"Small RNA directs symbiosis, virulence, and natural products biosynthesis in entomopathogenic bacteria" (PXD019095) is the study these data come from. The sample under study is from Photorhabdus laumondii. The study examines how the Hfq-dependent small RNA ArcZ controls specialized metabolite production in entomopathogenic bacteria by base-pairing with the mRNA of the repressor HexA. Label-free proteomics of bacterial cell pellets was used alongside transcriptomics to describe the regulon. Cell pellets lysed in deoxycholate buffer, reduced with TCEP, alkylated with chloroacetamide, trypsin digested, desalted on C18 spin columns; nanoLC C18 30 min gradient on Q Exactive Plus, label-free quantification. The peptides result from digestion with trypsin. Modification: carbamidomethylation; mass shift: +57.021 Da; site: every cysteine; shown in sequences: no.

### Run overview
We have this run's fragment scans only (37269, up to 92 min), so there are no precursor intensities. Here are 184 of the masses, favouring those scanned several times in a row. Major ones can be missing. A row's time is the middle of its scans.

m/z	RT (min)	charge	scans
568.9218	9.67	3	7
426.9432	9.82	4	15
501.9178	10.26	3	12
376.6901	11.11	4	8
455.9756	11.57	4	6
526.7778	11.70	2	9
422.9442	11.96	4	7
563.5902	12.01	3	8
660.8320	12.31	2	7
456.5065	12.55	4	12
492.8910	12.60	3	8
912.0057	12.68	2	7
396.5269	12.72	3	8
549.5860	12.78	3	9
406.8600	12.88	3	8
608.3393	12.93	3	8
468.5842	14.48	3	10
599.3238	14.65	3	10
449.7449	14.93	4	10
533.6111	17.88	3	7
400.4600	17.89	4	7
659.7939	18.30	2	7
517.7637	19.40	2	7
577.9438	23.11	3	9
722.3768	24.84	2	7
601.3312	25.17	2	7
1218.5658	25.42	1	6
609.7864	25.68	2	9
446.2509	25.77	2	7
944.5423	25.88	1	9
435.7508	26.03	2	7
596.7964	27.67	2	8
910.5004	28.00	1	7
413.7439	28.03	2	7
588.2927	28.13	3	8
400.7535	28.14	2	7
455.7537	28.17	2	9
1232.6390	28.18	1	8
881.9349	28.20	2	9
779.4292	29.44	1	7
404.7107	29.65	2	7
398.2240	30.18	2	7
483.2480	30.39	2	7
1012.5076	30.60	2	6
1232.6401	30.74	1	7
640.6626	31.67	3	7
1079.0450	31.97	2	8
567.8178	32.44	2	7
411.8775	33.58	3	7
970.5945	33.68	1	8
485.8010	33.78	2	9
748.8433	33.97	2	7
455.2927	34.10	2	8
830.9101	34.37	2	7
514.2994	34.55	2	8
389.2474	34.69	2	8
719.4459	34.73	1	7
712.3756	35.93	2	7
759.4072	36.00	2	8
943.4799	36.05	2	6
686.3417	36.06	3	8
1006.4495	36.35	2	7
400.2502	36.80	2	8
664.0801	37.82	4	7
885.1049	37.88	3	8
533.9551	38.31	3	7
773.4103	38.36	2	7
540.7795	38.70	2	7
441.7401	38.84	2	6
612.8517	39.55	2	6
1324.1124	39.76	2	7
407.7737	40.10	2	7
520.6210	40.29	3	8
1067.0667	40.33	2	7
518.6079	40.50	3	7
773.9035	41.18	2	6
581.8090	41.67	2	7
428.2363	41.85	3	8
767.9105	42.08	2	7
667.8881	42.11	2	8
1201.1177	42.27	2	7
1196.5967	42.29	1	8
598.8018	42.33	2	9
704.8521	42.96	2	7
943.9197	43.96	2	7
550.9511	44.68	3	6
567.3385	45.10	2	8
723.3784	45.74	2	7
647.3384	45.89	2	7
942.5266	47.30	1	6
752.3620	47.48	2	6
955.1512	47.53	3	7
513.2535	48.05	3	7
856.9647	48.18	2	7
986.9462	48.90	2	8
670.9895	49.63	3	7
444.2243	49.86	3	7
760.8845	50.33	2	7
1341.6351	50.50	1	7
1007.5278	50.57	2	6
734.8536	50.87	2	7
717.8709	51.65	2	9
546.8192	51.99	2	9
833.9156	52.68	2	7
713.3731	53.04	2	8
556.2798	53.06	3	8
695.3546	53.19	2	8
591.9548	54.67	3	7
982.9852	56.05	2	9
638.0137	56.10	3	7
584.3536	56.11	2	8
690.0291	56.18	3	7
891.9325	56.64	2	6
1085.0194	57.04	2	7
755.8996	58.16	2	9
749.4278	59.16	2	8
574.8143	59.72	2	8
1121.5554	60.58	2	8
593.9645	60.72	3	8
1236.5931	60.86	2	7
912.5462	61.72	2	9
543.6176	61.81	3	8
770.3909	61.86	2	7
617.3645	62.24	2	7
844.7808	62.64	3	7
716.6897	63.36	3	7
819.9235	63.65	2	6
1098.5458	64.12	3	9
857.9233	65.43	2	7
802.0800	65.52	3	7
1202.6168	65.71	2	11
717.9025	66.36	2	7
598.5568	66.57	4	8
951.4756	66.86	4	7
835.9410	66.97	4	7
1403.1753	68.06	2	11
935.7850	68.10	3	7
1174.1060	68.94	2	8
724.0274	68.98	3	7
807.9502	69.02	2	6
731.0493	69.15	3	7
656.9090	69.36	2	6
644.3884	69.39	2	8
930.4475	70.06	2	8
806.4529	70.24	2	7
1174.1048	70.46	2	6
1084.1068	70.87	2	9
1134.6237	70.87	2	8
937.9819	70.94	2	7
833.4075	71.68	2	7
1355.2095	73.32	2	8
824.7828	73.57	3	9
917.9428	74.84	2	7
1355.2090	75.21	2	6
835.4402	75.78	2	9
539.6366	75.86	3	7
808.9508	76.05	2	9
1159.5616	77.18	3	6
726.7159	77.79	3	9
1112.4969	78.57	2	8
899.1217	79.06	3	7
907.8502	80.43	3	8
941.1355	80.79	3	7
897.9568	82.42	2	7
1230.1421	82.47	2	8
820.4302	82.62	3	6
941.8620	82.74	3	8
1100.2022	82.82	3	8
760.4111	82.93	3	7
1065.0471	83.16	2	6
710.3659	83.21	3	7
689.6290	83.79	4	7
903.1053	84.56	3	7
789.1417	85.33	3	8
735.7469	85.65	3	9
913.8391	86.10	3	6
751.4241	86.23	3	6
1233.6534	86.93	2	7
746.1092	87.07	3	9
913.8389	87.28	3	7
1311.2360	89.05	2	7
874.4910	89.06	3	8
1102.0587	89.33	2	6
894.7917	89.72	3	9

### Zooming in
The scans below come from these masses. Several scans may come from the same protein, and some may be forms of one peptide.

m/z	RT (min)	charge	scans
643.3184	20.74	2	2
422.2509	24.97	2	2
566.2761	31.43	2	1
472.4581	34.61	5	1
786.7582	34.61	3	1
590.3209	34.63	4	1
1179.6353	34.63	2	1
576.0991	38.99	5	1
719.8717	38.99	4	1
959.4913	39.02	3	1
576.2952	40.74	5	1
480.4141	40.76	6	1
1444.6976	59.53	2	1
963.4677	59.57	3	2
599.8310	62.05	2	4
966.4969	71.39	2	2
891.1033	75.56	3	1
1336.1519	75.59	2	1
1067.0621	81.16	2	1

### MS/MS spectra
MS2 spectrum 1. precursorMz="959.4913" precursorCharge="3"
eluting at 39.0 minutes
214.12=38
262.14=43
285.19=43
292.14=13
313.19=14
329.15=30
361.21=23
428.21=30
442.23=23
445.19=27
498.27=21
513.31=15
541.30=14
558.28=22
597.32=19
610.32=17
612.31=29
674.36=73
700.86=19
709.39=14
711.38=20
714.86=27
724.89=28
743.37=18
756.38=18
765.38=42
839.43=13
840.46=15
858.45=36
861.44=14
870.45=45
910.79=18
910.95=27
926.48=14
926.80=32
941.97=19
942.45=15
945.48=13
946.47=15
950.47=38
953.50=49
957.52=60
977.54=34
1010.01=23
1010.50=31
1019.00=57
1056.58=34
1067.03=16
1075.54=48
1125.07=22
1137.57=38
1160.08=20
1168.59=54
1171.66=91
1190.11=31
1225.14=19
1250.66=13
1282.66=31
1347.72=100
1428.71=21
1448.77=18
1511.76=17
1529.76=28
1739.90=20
Top candidate: VGGVDLSVLHCPGHTPGHVVFVNHVDK 0.99
Fragment matches: y12 (1347.72), y12++ (674.36), y8 (957.52), y18++ (1019.00), y21++ (1168.59), precursor-H2O+++ (953.50), y19++ (1075.54), y16++ (870.45), y2 (262.14), a4 (285.19), b15++ (765.38), b3 (214.12), b11 (1137.57), y17++ (950.47), y7 (858.45), b10 (977.54), y9 (1056.58), y26+++ isotope (926.80), b20++ isotope (1010.50), b23++ (1190.11), b5 (428.21), int GGVD (329.15), y5 (612.31), b15 (1529.76), y13++ (724.89), b18++ (910.95), b14++ (714.86), y3 (361.21), b20++ (1010.01), y20++ (1125.07), y4 (498.27), b14 (1428.71), y16 (1739.90), y6 (711.38), y21-NH3++ (1160.08), y22++ (1225.14), y10++ (597.32), b15-H2O++ (756.38), y13 (1448.77), b7-H2O (610.32), b15-H2O (1511.76), y19-NH3++ (1067.03), a6 (513.31), y26+++ (926.48), y16-H2O++ (861.44), b8-H2O (709.39), b6 (541.30), b4 (313.19), y11 (1250.66), int PGH (292.14)

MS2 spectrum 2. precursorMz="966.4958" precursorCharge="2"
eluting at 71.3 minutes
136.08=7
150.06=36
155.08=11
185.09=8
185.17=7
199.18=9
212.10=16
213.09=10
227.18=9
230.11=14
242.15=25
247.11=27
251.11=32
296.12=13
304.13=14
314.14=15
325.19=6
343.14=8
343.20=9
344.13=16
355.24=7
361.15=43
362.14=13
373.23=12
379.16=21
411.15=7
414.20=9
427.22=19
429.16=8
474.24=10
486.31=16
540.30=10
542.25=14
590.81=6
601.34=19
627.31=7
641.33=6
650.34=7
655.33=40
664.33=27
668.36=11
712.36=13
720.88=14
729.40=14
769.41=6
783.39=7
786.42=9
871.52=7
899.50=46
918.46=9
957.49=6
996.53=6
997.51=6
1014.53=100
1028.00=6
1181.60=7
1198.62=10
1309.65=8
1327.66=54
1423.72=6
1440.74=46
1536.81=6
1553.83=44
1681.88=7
Top candidate: unassigned

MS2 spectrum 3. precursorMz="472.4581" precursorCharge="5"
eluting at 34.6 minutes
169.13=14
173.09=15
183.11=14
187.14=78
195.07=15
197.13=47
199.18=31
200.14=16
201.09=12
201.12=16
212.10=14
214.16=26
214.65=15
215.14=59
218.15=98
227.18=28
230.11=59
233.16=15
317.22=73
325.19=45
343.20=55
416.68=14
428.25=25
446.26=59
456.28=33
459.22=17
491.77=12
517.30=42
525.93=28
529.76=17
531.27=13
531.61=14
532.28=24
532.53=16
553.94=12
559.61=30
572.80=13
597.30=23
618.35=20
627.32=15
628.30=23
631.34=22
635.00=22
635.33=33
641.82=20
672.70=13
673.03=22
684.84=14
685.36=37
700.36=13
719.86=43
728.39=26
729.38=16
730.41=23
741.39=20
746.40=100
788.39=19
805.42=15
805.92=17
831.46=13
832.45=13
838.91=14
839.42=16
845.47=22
Top candidate: LTQILLTHGHFDHVGATAEVAK 0.99
Fragment matches: y8 (746.40), y2 (218.15), a2 (187.14), y3 (317.22), int TQ (230.11), b2 (215.14), y4 (446.26), b3 (343.20), b2-H2O (197.13), b3-H2O (325.19), y14++ (719.86), y5 (517.30), y18+++ isotope (635.33), b4 (456.28), int IL-CO (199.18), y16+++ (559.61), int IL (227.18), y15+++ (525.93), y8-H2O (728.39), y4-H2O (428.25), y17+++ (597.30), y9 (845.47), y18+++ (635.00), y19+++ isotope (673.03), y6 (618.35), y15++ (788.39), y8-NH3 (729.38), y16++ isotope (839.42), y2-H2O (200.14), y2-NH3 (201.12), int AT (173.09), int TQ-H2O (212.10), y16++ (838.91), y19+++ (672.70), y10++ (491.77), int AE (201.09)

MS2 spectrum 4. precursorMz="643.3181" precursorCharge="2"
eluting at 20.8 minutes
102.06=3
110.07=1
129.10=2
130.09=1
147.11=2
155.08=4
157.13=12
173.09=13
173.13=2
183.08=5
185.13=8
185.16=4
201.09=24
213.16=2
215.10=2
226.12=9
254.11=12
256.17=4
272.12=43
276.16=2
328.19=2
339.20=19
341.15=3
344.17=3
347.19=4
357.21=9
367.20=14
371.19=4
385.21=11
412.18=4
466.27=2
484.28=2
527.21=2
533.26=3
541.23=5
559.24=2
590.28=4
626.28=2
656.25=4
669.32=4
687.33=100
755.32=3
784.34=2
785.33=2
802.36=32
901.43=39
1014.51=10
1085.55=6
Top candidate: EAAIVDPGGEAEK 0.99
Fragment matches: y7 (687.33), b3 (272.12), y9 (901.43), y8 (802.36), b2 (201.09), b4-H2O (367.20), a2 (173.09), b3-H2O (254.11), int AI-CO (157.13), b4 (385.21), y10 (1014.51), a4 (357.21), int AI (185.13), y11 (1085.55), b2-H2O (183.08), int PGGEAE (541.23), y6 (590.28), y3 (347.19), int PG (155.08), y7-H2O (669.32), int AAI (256.17), int IV-CO (185.16), int PGGEA (412.18), int PGGE (341.15), y7++ (344.17), a1 (102.06), y5 (533.26), y1 (147.11), int IVD (328.19), b5 (484.28), y8-H2O (784.34), b5-H2O (466.27), int IV (213.16), y1-H2O (129.10), y2 (276.16), y8-NH3 (785.33), int VD (215.10), y1-NH3 (130.09)

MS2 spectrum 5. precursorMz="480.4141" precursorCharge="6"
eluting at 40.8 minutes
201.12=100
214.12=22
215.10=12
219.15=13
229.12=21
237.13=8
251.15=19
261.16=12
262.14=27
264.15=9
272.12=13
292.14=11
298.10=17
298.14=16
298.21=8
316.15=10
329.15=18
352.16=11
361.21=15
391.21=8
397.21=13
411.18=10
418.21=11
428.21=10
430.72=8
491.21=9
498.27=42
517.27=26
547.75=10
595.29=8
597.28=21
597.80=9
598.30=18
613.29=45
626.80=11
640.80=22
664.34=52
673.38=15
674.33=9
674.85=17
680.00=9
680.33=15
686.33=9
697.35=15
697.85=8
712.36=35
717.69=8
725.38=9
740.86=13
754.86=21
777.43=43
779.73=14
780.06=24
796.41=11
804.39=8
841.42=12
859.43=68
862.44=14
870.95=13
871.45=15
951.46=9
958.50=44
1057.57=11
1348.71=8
Compared with scan 1, this peptide measures about 0.99 Da heavier. Recurring here: that scan's b3, b5, y2, y3 and y4. Moved by the same mass: scan 1's y5 to 613.29, y6 to 712.36, y7 to 859.43, y8 to 958.50, y9 to 1057.57.
Top candidate: VGGVDLSVLHCPGHTPGHVVFVN[Deamidated]HVDK 0.99
Fragment matches: y7 (859.43), y5 (613.29), y8 (958.50), y4 (498.27), y6 (712.36), y2 (262.14), y21+++ isotope (780.06), b3 (214.12), int GGVD (329.15), y12++ (674.85), int DLS-H2O (298.14), y18+++ isotope (680.33), y16++ isotope (871.45), y3 (361.21), y21+++ (779.73), y16++ (870.95), int GVD (272.12), y7-H2O (841.42), int VN[Deamidated]H (352.16), y9 (1057.57), int PGH (292.14), b5 (428.21), int LHC (411.18), int DLS (316.15), y13++ (725.38), y18+++ (680.00), y12 (1348.71), y5-H2O (595.29), int PGHV (391.21), y19+++ (717.69)

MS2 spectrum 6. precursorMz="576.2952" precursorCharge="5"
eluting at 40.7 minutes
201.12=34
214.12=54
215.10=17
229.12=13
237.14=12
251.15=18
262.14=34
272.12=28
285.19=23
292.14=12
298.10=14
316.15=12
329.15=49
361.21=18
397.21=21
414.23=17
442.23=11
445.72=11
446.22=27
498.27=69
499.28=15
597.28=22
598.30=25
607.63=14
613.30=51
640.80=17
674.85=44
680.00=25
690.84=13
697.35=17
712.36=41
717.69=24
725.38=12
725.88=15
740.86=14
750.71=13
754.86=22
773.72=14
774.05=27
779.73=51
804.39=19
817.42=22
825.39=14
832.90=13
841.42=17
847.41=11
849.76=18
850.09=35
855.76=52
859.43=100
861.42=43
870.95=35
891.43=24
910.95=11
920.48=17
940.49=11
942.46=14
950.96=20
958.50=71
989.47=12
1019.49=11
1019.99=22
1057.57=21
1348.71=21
Same neutral mass as scan 5, at another charge and at about the same time. Recurring here: that scan's y9, y12, y12++, y13++, y16++, y18+++, y19+++ and y21+++.
Top candidate: VGGVDLSVLHCPGHTPGHVVFVN[Deamidated]HVDK 0.99
Fragment matches: y7 (859.43), y8 (958.50), y4 (498.27), b3 (214.12), y23+++ (855.76), y21+++ (779.73), y5 (613.30), int GGVD (329.15), y12++ (674.85), y6 (712.36), y16++ (870.95), y2 (262.14), int LS (201.12), int GVD (272.12), y18+++ (680.00), y19+++ (717.69), y22+++ (817.42), y18++ isotope (1019.99), y9 (1057.57), y12 (1348.71), y17++ (950.96), y3 (361.21), int LH (251.15), y7-H2O (841.42), int VD (215.10), y13++ isotope (725.88), y4 isotope (499.28), int HC (298.10), b18+++ (607.63), int DL (229.12), y20+++ (750.71), y13++ (725.38), int HV (237.14), int DLS (316.15), int PGH (292.14), b18++ (910.95), y18++ (1019.49), y8-H2O (940.49)

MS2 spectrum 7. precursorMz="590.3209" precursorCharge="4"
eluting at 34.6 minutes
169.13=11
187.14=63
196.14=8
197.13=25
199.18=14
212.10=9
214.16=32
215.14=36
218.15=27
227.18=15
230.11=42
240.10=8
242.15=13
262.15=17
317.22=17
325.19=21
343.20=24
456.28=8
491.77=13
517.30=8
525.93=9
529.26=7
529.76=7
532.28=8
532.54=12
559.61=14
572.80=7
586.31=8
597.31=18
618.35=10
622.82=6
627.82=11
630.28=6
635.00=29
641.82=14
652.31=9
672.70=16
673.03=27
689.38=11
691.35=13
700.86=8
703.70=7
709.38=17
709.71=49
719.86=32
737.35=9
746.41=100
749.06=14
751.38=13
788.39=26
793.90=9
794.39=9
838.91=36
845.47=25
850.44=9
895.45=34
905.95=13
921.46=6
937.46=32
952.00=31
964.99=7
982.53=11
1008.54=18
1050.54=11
Same neutral mass as scan 3, in a different charge state and at about the same time. Shared peaks include that scan's y14++, y15++, y15+++, y16++, y16+++, y17+++, y18+++ and y19+++.
Top candidate: LTQILLTHGHFDHVGATAEVAK 0.99
Fragment matches: y8 (746.41), a2 (187.14), int TQ (230.11), b2 (215.14), y16++ (838.91), y17++ (895.45), y14++ (719.86), int QI-CO (214.16), y18++ (952.00), y18+++ (635.00), y19+++ isotope (673.03), y2 (218.15), y15++ (788.39), y9 (845.47), b2-H2O (197.13), b3 (343.20), b3-H2O (325.19), y17+++ (597.31), y19++ (1008.54), y3 (317.22), y19+++ (672.70), int IL (227.18), y21+++ (749.06), y16+++ (559.61), int IL-CO (199.18), y13++ (691.35), int QI (242.15), y10++ (491.77), y7 (689.38), y10 (982.53), y6 (618.35), y15+++ (525.93), int TQ-H2O (212.10), y5 (517.30), b4 (456.28), y12++ (622.82)
Probably co-isolated: KIWVFQDSR, 2+, precursor 589.82. Ions: y2 (262.15), y5 (652.31), y6 (751.38), y7 (937.46), y8 (1050.54)

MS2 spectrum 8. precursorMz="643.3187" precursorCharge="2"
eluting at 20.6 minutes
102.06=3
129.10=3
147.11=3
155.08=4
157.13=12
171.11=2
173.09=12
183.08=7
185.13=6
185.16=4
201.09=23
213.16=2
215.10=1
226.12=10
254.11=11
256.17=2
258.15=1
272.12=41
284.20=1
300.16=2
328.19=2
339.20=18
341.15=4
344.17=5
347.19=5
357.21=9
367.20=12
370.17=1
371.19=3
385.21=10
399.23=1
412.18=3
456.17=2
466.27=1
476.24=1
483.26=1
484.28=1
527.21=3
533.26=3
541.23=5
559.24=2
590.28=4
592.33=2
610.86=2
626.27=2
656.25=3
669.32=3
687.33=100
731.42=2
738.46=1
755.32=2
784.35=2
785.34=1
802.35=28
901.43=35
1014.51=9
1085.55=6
The same precursor as scan 4 and at about the same time. Shared peaks include that scan's y5, y6, y7, y7++, y8, y9, y10 and y11.
Top candidate: EAAIVDPGGEAEK 0.99
Fragment matches: y7 (687.33), b3 (272.12), y9 (901.43), y8 (802.35), b2 (201.09), int AI-CO (157.13), a2 (173.09), b4-H2O (367.20), b3-H2O (254.11), b4 (385.21), a4 (357.21), y10 (1014.51), b2-H2O (183.08), int AI (185.13), y11 (1085.55), int PGGEAE (541.23), y3 (347.19), y7++ (344.17), y6 (590.28), int PG (155.08), int IV-CO (185.16), int PGGE (341.15), y7-H2O (669.32), int PGGEA (412.18), y5 (533.26), y1 (147.11), a1 (102.06), y1-H2O (129.10), int IVD (328.19), int IV (213.16), int AAI (256.17), y8-H2O (784.35), int AIV (284.20), y8-NH3 (785.34), int AIVD (399.23), y4 (476.24), int VD (215.10), y2-H2O (258.15), b5-H2O (466.27), b5 (484.28)

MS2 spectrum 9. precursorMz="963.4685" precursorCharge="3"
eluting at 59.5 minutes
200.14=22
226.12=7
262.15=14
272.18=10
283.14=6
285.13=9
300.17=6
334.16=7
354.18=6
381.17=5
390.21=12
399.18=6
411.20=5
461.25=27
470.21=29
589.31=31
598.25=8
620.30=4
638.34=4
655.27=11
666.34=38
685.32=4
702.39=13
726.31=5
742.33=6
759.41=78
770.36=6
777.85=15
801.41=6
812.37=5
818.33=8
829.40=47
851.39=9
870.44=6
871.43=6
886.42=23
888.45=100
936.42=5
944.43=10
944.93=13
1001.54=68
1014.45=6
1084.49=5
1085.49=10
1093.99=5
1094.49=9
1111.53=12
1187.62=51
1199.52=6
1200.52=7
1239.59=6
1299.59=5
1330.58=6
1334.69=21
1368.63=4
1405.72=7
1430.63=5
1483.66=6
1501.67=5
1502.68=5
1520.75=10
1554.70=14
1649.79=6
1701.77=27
Top candidate: HFNAPVYGPQQEDAFWIEGLQAQSR 0.99
Fragment matches: y8 (888.45), y7 (759.41), y9 (1001.54), y10 (1187.62), b7 (829.40), b6 (666.34), y5 (589.31), b4 (470.21), b15 (1701.77), y4 (461.25), b8 (886.42), y11 (1334.69), b14++ (777.85), b14 (1554.70), y2 (262.15), y6 (702.39), b16++ isotope (944.93), b10 (1111.53), y3 (390.21), int WI-CO (272.18), b16++ (944.43), y13 (1520.75), b19-NH3++ (1085.49), b15++ (851.39), b2 (285.13), int PQQED (598.25), y12 (1405.72), int FW (334.16), int PQ (226.12), int PQQ (354.18), b3 (399.18), int WI (300.17), b13++ (742.33), b13 (1483.66), y8-NH3 (871.43), y8-H2O (870.44), y14 (1649.79), b11 (1239.59), int NAP (283.14), a7 (801.41), int GPQQ (411.20), b3-H2O (381.17), b7-NH3 (812.37), b12 (1368.63), b11++ (620.30), a6 (638.34)

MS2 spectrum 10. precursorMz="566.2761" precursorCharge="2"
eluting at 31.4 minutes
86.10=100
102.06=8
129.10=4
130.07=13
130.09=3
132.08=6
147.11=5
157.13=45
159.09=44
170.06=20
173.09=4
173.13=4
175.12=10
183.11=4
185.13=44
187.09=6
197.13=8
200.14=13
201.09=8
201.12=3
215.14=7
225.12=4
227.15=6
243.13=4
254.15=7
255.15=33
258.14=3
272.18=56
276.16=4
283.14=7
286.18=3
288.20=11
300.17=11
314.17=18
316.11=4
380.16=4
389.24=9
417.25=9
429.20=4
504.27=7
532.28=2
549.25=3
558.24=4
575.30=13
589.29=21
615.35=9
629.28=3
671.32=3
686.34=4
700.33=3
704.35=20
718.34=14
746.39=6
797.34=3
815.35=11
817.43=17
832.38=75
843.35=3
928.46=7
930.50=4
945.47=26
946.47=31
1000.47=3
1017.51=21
Top candidate: WLNEGDELR 0.99
Fragment matches: immonium L/I (86.10), y7 (832.38), a2 (272.18), immonium W (159.09), y8 (945.47), y5 (589.29), y6 (718.34), y2 (288.20), b2 (300.17), y7-NH3 (815.35), y1 (175.12), y3 (417.25), immonium E (102.06), int EL-CO (215.14), int EL (243.13), int EL-H2O (225.12), y6-H2O (700.33), y4 (532.28)
Probably co-isolated: IAEIEADLEK, 2+, precursor 565.80. Ions: y1 (147.11), b2 (185.13), y2 (276.16), b3 (314.17), y3 (389.24), y4 (504.27), y5 (575.30), y6 (704.35), y7 (817.43), y8 (946.47), y9 (1017.51)

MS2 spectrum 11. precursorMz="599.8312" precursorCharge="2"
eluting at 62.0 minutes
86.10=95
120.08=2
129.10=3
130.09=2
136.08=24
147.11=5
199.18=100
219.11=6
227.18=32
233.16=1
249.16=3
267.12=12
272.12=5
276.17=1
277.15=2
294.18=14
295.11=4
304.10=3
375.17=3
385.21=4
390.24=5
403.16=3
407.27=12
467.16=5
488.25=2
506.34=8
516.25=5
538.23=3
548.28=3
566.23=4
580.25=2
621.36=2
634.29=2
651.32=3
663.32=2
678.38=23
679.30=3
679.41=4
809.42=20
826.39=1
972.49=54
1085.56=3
Top candidate: LIYMGDVLFK 0.99
Fragment matches: a2 (199.18), immonium L/I (86.10), y8 (972.49), b2 (227.18), immonium Y (136.08), y6 (678.38), y7 (809.42), y2 (294.18), y3 (407.27), int YM-CO (267.12), y4 (506.34), int YMGD (467.16), int GDV (272.12), b3 (390.24), y1 (147.11), int GDVL (385.21), int YM (295.11), y1-H2O (129.10), int MGDV (403.16), int MGD (304.10), y2-NH3 (277.15), y1-NH3 (130.09), y5 (621.36), immonium F (120.08), y2-H2O (276.17)

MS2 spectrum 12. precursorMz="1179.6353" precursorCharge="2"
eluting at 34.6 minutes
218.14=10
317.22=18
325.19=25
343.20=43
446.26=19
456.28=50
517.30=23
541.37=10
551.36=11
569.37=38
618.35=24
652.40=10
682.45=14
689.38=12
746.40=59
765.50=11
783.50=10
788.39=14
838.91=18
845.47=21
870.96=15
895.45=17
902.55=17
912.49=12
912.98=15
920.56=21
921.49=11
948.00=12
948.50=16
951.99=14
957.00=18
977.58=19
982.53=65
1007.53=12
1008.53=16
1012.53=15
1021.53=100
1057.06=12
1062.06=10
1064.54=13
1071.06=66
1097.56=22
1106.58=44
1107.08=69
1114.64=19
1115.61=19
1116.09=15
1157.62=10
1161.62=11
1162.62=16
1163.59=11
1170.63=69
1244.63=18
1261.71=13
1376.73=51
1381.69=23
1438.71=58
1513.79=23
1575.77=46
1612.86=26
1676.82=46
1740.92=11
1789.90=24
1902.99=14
The same neutral mass as scan 7, in a different charge state and at about the same time. The peaks in common include that scan's y8, y9, y10, y15++, y16++, y17++, y18++ and y19++.
Top candidate: LTQILLTHGHFDHVGATAEVAK 0.99
Fragment matches: b19++ (1021.53), b21++ isotope (1107.08), precursor-H2O++ (1170.63), b20++ (1071.06), y10 (982.53), y8 (746.40), y14 (1438.71), b12 (1376.73), b4 (456.28), y16 (1676.82), y15 (1575.77), b21++ (1106.58), b3 (343.20), b5 (569.37), b14 (1612.86), b3-H2O (325.19), y6 (618.35), y17 (1789.90), b13 (1513.79), y13 (1381.69), y5 (517.30), y11 (1097.56), b8 (920.56), y9 (845.47), b9 (977.58), b10 (1114.64), y4 (446.26), y3 (317.22), b18++ (957.00), y16++ (838.91), y12 (1244.63), b8-H2O (902.55), y17++ (895.45), y19++ (1008.53), b18-H2O++ isotope (948.50), b19-H2O++ (1012.53), b17-NH3++ (912.98), b16++ (870.96), y18++ (951.99), y15++ (788.39), y18 (1902.99), b6 (682.45), b11 (1261.71), b18-H2O++ (948.00), b17-H2O++ (912.49), y7 (689.38), b16 (1740.92), b17++ (921.49), b5-H2O (551.36), a5 (541.37), b7 (783.50), b20-H2O++ (1062.06)

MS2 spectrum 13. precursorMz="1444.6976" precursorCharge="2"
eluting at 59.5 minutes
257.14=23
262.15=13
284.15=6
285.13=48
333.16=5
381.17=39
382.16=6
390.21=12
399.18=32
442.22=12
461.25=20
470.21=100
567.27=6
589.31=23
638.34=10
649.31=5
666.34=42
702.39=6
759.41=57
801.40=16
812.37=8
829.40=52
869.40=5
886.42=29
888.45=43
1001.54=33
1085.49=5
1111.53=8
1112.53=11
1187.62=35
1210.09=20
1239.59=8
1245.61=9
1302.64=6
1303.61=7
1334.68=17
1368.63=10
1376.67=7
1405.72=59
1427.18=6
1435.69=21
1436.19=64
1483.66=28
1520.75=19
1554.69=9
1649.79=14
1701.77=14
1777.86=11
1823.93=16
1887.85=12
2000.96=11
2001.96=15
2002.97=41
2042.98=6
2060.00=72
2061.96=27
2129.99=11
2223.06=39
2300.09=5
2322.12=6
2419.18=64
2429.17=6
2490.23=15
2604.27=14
The same neutral mass as scan 9, at another charge and at about the same time. Recurring here: scan 9's y7, y8, y9, y10, y11, y12, y13 and y14.
Top candidate: HFNAPVYGPQQEDAFWIEGLQAQSR 0.99
Fragment matches: b4 (470.21), y18 (2060.00), y21 (2419.18), precursor-NH3++ (1436.19), y12 (1405.72), y7 (759.41), b7 (829.40), b2 (285.13), y8 (888.45), b6 (666.34), y17 (2002.97), b3-H2O (381.17), y19 (2223.06), y10 (1187.62), y9 (1001.54), b3 (399.18), b8 (886.42), b13 (1483.66), y5 (589.31), a2 (257.14), precursor-H2O++ (1435.69), y4 (461.25), y21++ (1210.09), y13 (1520.75), y11 (1334.68), a7 (801.40), y22 (2490.23), y23 (2604.27), b15 (1701.77), y14 (1649.79), y2 (262.15), a4 (442.22), y3 (390.21), b16 (1887.85), b18 (2129.99), b10 isotope (1112.53), y15 (1777.86), b12 (1368.63), a6 (638.34), b14 (1554.69), y22++ (1245.61), b11 (1239.59), b10 (1111.53), b7-NH3 (812.37), b3-H2O isotope (382.16), y23++ (1302.64), y20 (2322.12), y18-NH3 (2042.98), b5 (567.27), y6 (702.39), b20 (2300.09), b19-NH3++ (1085.49), b8-NH3 (869.40), int FNA (333.16), b6-NH3 (649.31)

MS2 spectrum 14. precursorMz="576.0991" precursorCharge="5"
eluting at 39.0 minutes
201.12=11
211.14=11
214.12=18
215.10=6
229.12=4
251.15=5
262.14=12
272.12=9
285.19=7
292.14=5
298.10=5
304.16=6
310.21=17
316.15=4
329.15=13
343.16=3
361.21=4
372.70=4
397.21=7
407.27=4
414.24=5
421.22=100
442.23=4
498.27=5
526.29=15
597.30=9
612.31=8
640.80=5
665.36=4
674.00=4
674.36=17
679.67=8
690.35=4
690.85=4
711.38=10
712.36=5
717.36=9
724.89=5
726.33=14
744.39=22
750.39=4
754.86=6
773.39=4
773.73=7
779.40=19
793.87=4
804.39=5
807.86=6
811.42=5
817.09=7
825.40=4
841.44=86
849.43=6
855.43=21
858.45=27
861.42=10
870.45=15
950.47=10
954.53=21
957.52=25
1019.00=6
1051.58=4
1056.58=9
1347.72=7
Same neutral mass as scan 1, at another charge and at about the same time. Shared peaks include that scan's y8, y9, y12, y12++, y13++, y16++, y17++ and y18++.
Top candidate: VGGVDLSVLHCPGHTPGHVVFVNHVDK 0.99
Fragment matches: y7 (858.45), y8 (957.52), y23+++ (855.43), y21+++ (779.40), b3 (214.12), y12++ (674.36), y16++ (870.45), int GGVD (329.15), y2 (262.14), int LS (201.12), y6 (711.38), y17++ (950.47), int GVD (272.12), y9 (1056.58), y19+++ (717.36), y18+++ (679.67), y5 (612.31), y22+++ (817.09), y12 (1347.72), y18++ (1019.00), int VD (215.10), int HC (298.10), y4 (498.27), y13++ (724.89), int PGH (292.14), int LH (251.15), y12-H2O++ (665.36), y3 (361.21), y20+++ (750.39), int DL (229.12), int DLS (316.15)
Probably co-isolated: VPLPPLTEER, 2+, precursor 575.83. Ions: y2 (304.16), b3 (310.21), b4 (407.27), y6 (744.39), y7 (841.44), y8 (954.53), y9 (1051.58)

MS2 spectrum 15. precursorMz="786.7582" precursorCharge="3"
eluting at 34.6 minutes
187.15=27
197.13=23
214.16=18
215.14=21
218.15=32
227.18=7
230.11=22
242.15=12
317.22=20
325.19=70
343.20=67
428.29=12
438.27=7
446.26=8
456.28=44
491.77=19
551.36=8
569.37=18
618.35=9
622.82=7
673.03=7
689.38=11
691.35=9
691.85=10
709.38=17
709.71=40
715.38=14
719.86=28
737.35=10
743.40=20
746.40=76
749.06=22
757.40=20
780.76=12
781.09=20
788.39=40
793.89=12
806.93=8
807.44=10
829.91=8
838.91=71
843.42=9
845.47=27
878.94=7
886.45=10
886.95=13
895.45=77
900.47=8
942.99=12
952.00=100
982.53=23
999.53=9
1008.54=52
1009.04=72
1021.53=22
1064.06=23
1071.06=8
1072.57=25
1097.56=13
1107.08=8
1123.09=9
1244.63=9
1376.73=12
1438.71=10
The same neutral mass as scan 3, at another charge and at about the same time. Recurring here: scan 3's y4, y6, y8, y9, y10++, y14++, y15++ and y16++.
Top candidate: LTQILLTHGHFDHVGATAEVAK 0.99
Fragment matches: y18++ (952.00), y17++ (895.45), y8 (746.40), y19++ isotope (1009.04), y16++ (838.91), b3-H2O (325.19), b3 (343.20), y19++ (1008.54), b4 (456.28), y15++ (788.39), y2 (218.15), y14++ (719.86), y9 (845.47), y20++ (1072.57), y20-NH3++ (1064.06), y10 (982.53), y21+++ (749.06), b19++ (1021.53), int TQ (230.11), b2 (215.14), y3 (317.22), b13++ (757.40), precursor-NH3+++ (781.09), y10++ (491.77), b5 (569.37), int QI-CO (214.16), y20+++ (715.38), y11 (1097.56), y17-NH3++ (886.95), b12 (1376.73), a4 (428.29), int QI (242.15), y18-H2O++ (942.99), precursor-H2O+++ (780.76), y7 (689.38), b14++ isotope (807.44), y13++ isotope (691.85), y17-H2O++ (886.45), y14 (1438.71), y12 (1244.63), y13++ (691.35), y6 (618.35), y21++ (1123.09), y19-H2O++ (999.53), y4 (446.26), b14++ (806.93), b5-H2O (551.36), y16-H2O++ (829.91), b20++ (1071.06), y12++ (622.82), int IL (227.18), b4-H2O (438.27)

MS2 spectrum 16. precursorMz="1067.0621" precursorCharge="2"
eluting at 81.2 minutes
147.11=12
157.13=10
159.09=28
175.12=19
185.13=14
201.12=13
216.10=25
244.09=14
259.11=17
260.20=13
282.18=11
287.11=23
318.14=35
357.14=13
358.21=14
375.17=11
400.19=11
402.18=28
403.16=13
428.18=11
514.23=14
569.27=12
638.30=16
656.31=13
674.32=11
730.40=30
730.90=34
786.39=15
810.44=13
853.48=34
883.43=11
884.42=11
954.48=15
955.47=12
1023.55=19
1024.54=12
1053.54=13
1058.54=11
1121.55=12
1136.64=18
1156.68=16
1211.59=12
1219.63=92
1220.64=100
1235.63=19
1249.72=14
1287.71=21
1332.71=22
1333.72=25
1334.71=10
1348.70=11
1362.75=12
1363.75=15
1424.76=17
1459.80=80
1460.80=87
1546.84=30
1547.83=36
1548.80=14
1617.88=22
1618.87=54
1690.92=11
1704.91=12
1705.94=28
Top candidate: TNWLASPPLVVAYALSGNMK at M+1 0.90
Fragment matches: y14 isotope (1460.80), y14 (1459.80), y16 isotope (1618.87), y15 isotope (1547.83), y14++ isotope (730.90), y14++ (730.40), y15 (1546.84), b3 (402.18), immonium W (159.09), b2 (216.10), y16 (1617.88), y13 isotope (1363.75), y9 (954.48), y15 2nd isotope (1548.80), b6-NH3 (656.31), y10 (1053.54), y13 (1362.75), b5-NH3 (569.27), y1 (147.11), y9 isotope (955.47), y8 (883.43), y3-NH3 (375.17)

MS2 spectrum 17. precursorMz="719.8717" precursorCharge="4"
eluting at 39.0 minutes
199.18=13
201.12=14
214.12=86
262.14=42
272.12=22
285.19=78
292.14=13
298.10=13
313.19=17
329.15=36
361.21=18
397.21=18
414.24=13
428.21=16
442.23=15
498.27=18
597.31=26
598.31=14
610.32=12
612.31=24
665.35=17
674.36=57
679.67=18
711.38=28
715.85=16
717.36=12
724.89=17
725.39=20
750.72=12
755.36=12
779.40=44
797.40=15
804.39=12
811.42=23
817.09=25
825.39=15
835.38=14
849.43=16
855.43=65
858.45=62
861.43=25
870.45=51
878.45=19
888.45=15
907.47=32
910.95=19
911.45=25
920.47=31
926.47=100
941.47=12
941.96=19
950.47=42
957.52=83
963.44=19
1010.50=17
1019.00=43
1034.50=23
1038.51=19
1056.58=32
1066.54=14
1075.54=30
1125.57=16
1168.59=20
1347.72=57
Same neutral mass as scan 14, at another charge and at about the same time. The peaks in common include that scan's y16++, y17++, y18++, y18+++, y19+++, y21+++, y22+++ and y23+++.
Top candidate: VGGVDLSVLHCPGHTPGHVVFVNHVDK 0.99
Fragment matches: y26+++ (926.47), b3 (214.12), y8 (957.52), a4 (285.19), y23+++ (855.43), y7 (858.45), y12++ (674.36), y12 (1347.72), y16++ (870.45), y21+++ (779.40), y18++ (1019.00), y17++ (950.47), y2 (262.14), int GGVD (329.15), y25+++ (907.47), y9 (1056.58), y19++ (1075.54), y6 (711.38), y22+++ (817.09), b18++ isotope (911.45), y5 (612.31), int GVD (272.12), y13++ isotope (725.39), y21++ (1168.59), b18++ (910.95), y17-NH3++ (941.96), y4 (498.27), y18+++ (679.67), y3 (361.21), b4 (313.19), y12-H2O++ (665.35), y13++ (724.89), b5 (428.21), y24+++ (888.45), y19-H2O++ (1066.54), int LS (201.12), int HC (298.10), int PGH (292.14), y17-H2O++ (941.47), y19+++ (717.36), b7-H2O (610.32)

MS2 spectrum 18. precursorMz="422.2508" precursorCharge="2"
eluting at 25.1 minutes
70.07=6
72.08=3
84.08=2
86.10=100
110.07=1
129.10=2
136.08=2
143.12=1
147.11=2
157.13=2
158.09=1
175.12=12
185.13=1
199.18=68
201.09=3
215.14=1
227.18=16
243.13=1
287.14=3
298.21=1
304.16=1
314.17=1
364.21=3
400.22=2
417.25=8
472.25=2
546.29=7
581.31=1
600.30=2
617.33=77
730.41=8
Top candidate: LIAEIER 0.99
Fragment matches: immonium L/I (86.10), y5 (617.33), a2 (199.18), b2 (227.18), y1 (175.12), y3 (417.25), y6 (730.41), y4 (546.29), y2-NH3 (287.14), int AE (201.09), y5-NH3 (600.30), int IA-CO (157.13), y3-NH3 (400.22), y2 (304.16), int IA (185.13), int IAE (314.17), b3 (298.21), y1-NH3 (158.09), int EI (243.13), int EI-CO (215.14)

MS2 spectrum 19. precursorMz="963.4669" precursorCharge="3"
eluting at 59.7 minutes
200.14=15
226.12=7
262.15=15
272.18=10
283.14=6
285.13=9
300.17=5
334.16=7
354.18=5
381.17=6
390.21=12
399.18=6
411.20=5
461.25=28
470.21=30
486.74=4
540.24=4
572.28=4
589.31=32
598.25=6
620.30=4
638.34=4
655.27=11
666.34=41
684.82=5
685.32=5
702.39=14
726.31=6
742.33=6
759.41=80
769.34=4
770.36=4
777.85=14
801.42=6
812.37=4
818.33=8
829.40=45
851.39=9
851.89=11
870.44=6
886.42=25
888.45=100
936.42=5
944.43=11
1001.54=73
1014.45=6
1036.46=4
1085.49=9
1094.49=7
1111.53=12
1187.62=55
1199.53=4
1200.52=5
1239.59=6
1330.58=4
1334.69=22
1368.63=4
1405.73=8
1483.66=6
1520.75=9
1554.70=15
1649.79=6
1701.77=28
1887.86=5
The same neutral mass as scan 13, at another charge and at about the same time. The peaks in common include that scan's y7, y8, y9, y10, y11, y12, y13 and y14.
Top candidate: HFNAPVYGPQQEDAFWIEGLQAQSR 0.99
Fragment matches: y8 (888.45), y7 (759.41), y9 (1001.54), y10 (1187.62), b7 (829.40), b6 (666.34), y5 (589.31), b4 (470.21), y4 (461.25), b15 (1701.77), b8 (886.42), y11 (1334.69), b14 (1554.70), y2 (262.15), y6 (702.39), b14++ (777.85), y3 (390.21), b10 (1111.53), b16++ (944.43), b15++ isotope (851.89), int WI-CO (272.18), b2 (285.13), b15++ (851.39), y13 (1520.75), b19-NH3++ (1085.49), y12 (1405.73), int PQ (226.12), int FW (334.16), b13++ (742.33), int PQQED (598.25), a7 (801.42), y14 (1649.79), y8-H2O (870.44), b13 (1483.66), b3-H2O (381.17), b11 (1239.59), b3 (399.18), int NAP (283.14), int GPQQ (411.20), int PQQ (354.18), int WI (300.17), b12++ isotope (685.32), b12++ (684.82), b16 (1887.86), b7-NH3 (812.37), b12 (1368.63), b11++ (620.30), a6 (638.34), b14-NH3++ (769.34), y5-NH3 (572.28)

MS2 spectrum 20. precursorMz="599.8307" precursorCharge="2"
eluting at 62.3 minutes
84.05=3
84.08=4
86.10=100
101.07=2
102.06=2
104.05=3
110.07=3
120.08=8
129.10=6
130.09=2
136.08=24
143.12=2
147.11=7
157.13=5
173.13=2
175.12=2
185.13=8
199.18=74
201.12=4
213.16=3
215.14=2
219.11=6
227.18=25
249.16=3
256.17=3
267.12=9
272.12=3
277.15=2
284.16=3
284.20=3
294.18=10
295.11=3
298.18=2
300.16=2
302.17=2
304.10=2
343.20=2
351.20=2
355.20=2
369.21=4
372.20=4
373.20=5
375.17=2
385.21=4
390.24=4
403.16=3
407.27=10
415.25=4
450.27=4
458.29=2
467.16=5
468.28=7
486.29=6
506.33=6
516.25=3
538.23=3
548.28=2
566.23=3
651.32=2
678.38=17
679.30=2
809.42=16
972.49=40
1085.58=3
The same precursor as scan 11 and at about the same time. Recurring here: scan 11's b3, y1, y2, y3, y4, y6, y7 and y8.
Top candidate: LIYMGDVLFK 0.99
Fragment matches: immonium L/I (86.10), a2 (199.18), y8 (972.49), b2 (227.18), immonium Y (136.08), y6 (678.38), y7 (809.42), y2 (294.18), y3 (407.27), int YM-CO (267.12), immonium F (120.08), y1 (147.11), y1-H2O (129.10), y4 (506.33), int YMGD (467.16), b3 (390.24), int GDVL (385.21), immonium K-NH3 (84.08), int VL (213.16), int GDV (272.12), y9 (1085.58), immonium M (104.05), int MGDV (403.16), int YM (295.11), y1-NH3 (130.09), y2-NH3 (277.15), int MGD (304.10)

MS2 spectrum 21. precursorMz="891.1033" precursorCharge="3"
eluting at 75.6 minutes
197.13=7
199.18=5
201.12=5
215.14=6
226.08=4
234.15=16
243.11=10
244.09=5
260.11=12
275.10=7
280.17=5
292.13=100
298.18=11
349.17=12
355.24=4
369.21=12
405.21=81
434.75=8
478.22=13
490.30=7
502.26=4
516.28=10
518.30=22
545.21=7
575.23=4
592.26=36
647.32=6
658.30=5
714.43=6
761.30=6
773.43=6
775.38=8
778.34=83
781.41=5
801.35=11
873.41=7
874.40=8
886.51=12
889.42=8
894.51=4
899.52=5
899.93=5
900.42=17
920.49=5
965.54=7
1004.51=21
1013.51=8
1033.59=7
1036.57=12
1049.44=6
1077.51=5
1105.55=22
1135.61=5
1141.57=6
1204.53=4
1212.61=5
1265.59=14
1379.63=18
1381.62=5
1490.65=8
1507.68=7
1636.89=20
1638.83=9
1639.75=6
Top candidate: YQIIPVTAFMQNCTLIWNEDSK 0.99
Fragment matches: b2 (292.13), y6 (778.34), b3 (405.21), y5 (592.26), b4 (518.30), y9 (1105.55), y8 (1004.51), y11 (1379.63), y2 (234.15), y10 (1265.59), y4 (478.22), int MQ (260.11), y3 (349.17), int PVTA (369.21), b8 (886.51), int PVT (298.18), int PVTAF (516.28), int QN (243.11), y12-NH3 (1490.65), y7-NH3 (874.40), y12 (1507.68), int PV (197.13), b2-NH3 (275.10), a4 (490.30), int WNED (545.21), y7-H2O (873.41), int PVTAFM (647.32), int TL (215.14), b6 (714.43), int PVT-H2O (280.17), int NE (244.09), y18++ (1077.51), int VT (201.12), int NE-H2O (226.08), int QII (355.24)

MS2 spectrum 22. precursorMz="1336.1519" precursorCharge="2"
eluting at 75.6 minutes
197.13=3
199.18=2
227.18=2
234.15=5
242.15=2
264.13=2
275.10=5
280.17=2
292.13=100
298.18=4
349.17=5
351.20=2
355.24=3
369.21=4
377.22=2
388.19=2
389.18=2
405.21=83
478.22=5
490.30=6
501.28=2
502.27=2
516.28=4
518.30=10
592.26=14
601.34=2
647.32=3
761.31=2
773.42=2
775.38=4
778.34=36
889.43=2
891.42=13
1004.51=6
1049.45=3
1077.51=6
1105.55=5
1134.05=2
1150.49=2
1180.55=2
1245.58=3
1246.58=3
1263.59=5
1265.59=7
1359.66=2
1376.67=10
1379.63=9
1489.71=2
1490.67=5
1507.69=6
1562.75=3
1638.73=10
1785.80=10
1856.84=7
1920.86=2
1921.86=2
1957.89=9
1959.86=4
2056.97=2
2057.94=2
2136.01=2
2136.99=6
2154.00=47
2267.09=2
Same neutral mass as scan 21, at another charge and at about the same time. The peaks in common include scan 21's y5, y6, y8, y9, y10, y11, y12 and y18++.
Top candidate: YQIIPVTAFMQNCTLIWNEDSK 0.99
Fragment matches: b2 (292.13), b3 (405.21), y18 (2154.00), y6 (778.34), y5 (592.26), y7 (891.42), b4 (518.30), y14 (1785.80), y13 (1638.73), y11 (1379.63), y16 (1957.89), y15 (1856.84), y10 (1265.59), y18++ (1077.51), y12 (1507.69), y18-NH3 (2136.99), a4 (490.30), y8 (1004.51), y9 (1105.55), y2 (234.15), y4 (478.22), b2-NH3 (275.10), y12-NH3 (1490.67), y3 (349.17), int PVTA (369.21), int PVT (298.18), int PVTAF (516.28), int PV (197.13), int PVTAFM (647.32), int QII (355.24), y19++ (1134.05), y19 (2267.09), int QI (242.15), y18-H2O (2136.01), int PVT-H2O (280.17), y6-NH3 (761.31), int II-CO (199.18), a2 (264.13), b3-NH3 (388.19), int II (227.18), b4-NH3 (501.28), a3 (377.22)

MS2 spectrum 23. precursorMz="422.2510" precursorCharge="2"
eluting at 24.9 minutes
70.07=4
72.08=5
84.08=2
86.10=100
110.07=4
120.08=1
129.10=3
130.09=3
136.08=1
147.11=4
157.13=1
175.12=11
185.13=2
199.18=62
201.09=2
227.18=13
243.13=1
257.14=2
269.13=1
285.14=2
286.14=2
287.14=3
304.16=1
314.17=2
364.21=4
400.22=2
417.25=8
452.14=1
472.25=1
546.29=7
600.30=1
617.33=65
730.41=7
The same precursor as scan 18 and at about the same time. Shared peaks include scan 18's b2, y1, y2, y3, y4, y5 and y6.
Top candidate: LIAEIER 0.99
Fragment matches: immonium L/I (86.10), y5 (617.33), a2 (199.18), b2 (227.18), y1 (175.12), y3 (417.25), y6 (730.41), y4 (546.29), y2-NH3 (287.14), int AE (201.09), int IAE (314.17), int IA (185.13), y3-NH3 (400.22), int EI (243.13), y5-NH3 (600.30), y2 (304.16), int IA-CO (157.13)

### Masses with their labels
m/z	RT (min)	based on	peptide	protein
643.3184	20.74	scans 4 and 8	EAAIVDPGGEAEK	MBL fold metallo-hydrolase (A0A6L9JKT5)
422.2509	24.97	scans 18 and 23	LIAEIER	MBL fold metallo-hydrolase (A0A6L9JKT5)
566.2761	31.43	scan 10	WLNEGDELR	MBL fold metallo-hydrolase (A0A6L9JKT5)
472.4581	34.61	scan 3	LTQILLTHGHFDHVGATAEVAK	MBL fold metallo-hydrolase (A0A6L9JKT5)
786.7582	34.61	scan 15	LTQILLTHGHFDHVGATAEVAK	MBL fold metallo-hydrolase (A0A6L9JKT5)
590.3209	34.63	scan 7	LTQILLTHGHFDHVGATAEVAK	MBL fold metallo-hydrolase (A0A6L9JKT5)
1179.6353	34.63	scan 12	LTQILLTHGHFDHVGATAEVAK	MBL fold metallo-hydrolase (A0A6L9JKT5)
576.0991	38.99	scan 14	VGGVDLSVLHCPGHTPGHVVFVNHVDK	MBL fold metallo-hydrolase (A0A6L9JKT5)
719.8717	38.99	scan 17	VGGVDLSVLHCPGHTPGHVVFVNHVDK	MBL fold metallo-hydrolase (A0A6L9JKT5)
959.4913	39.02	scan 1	VGGVDLSVLHCPGHTPGHVVFVNHVDK	MBL fold metallo-hydrolase (A0A6L9JKT5)
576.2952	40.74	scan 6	VGGVDLSVLHCPGHTPGHVVFVN[Deamidated]HVDK	MBL fold metallo-hydrolase (A0A6L9JKT5)
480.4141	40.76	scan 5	VGGVDLSVLHCPGHTPGHVVFVN[Deamidated]HVDK	MBL fold metallo-hydrolase (A0A6L9JKT5)
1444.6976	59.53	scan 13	HFNAPVYGPQQEDAFWIEGLQAQSR	MBL fold metallo-hydrolase (A0A6L9JKT5)
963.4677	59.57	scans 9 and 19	HFNAPVYGPQQEDAFWIEGLQAQSR	MBL fold metallo-hydrolase (A0A6L9JKT5)
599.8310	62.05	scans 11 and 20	LIYMGDVLFK	MBL fold metallo-hydrolase (A0A6L9JKT5)
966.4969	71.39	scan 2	unassigned	-
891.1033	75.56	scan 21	YQIIPVTAFMQNCTLIWNEDSK	MBL fold metallo-hydrolase (A0A6L9JKT5)
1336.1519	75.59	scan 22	YQIIPVTAFMQNCTLIWNEDSK	MBL fold metallo-hydrolase (A0A6L9JKT5)
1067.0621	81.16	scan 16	TNWLASPPLVVAYALSGNMK at M+1	acnA

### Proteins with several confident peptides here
- Scans 1, 3, 4, 5, 6, 7, 8, 9, 10, 11, 12, 13, 14, 15, 17, 18, 19, 20, 21, 22 and 23: 8 peptides of MBL fold metallo-hydrolase (GPY51_00355, A0A6L9JKT5). These scans cover residues 3-44, 49-95 and 110-155 of its 215 residues.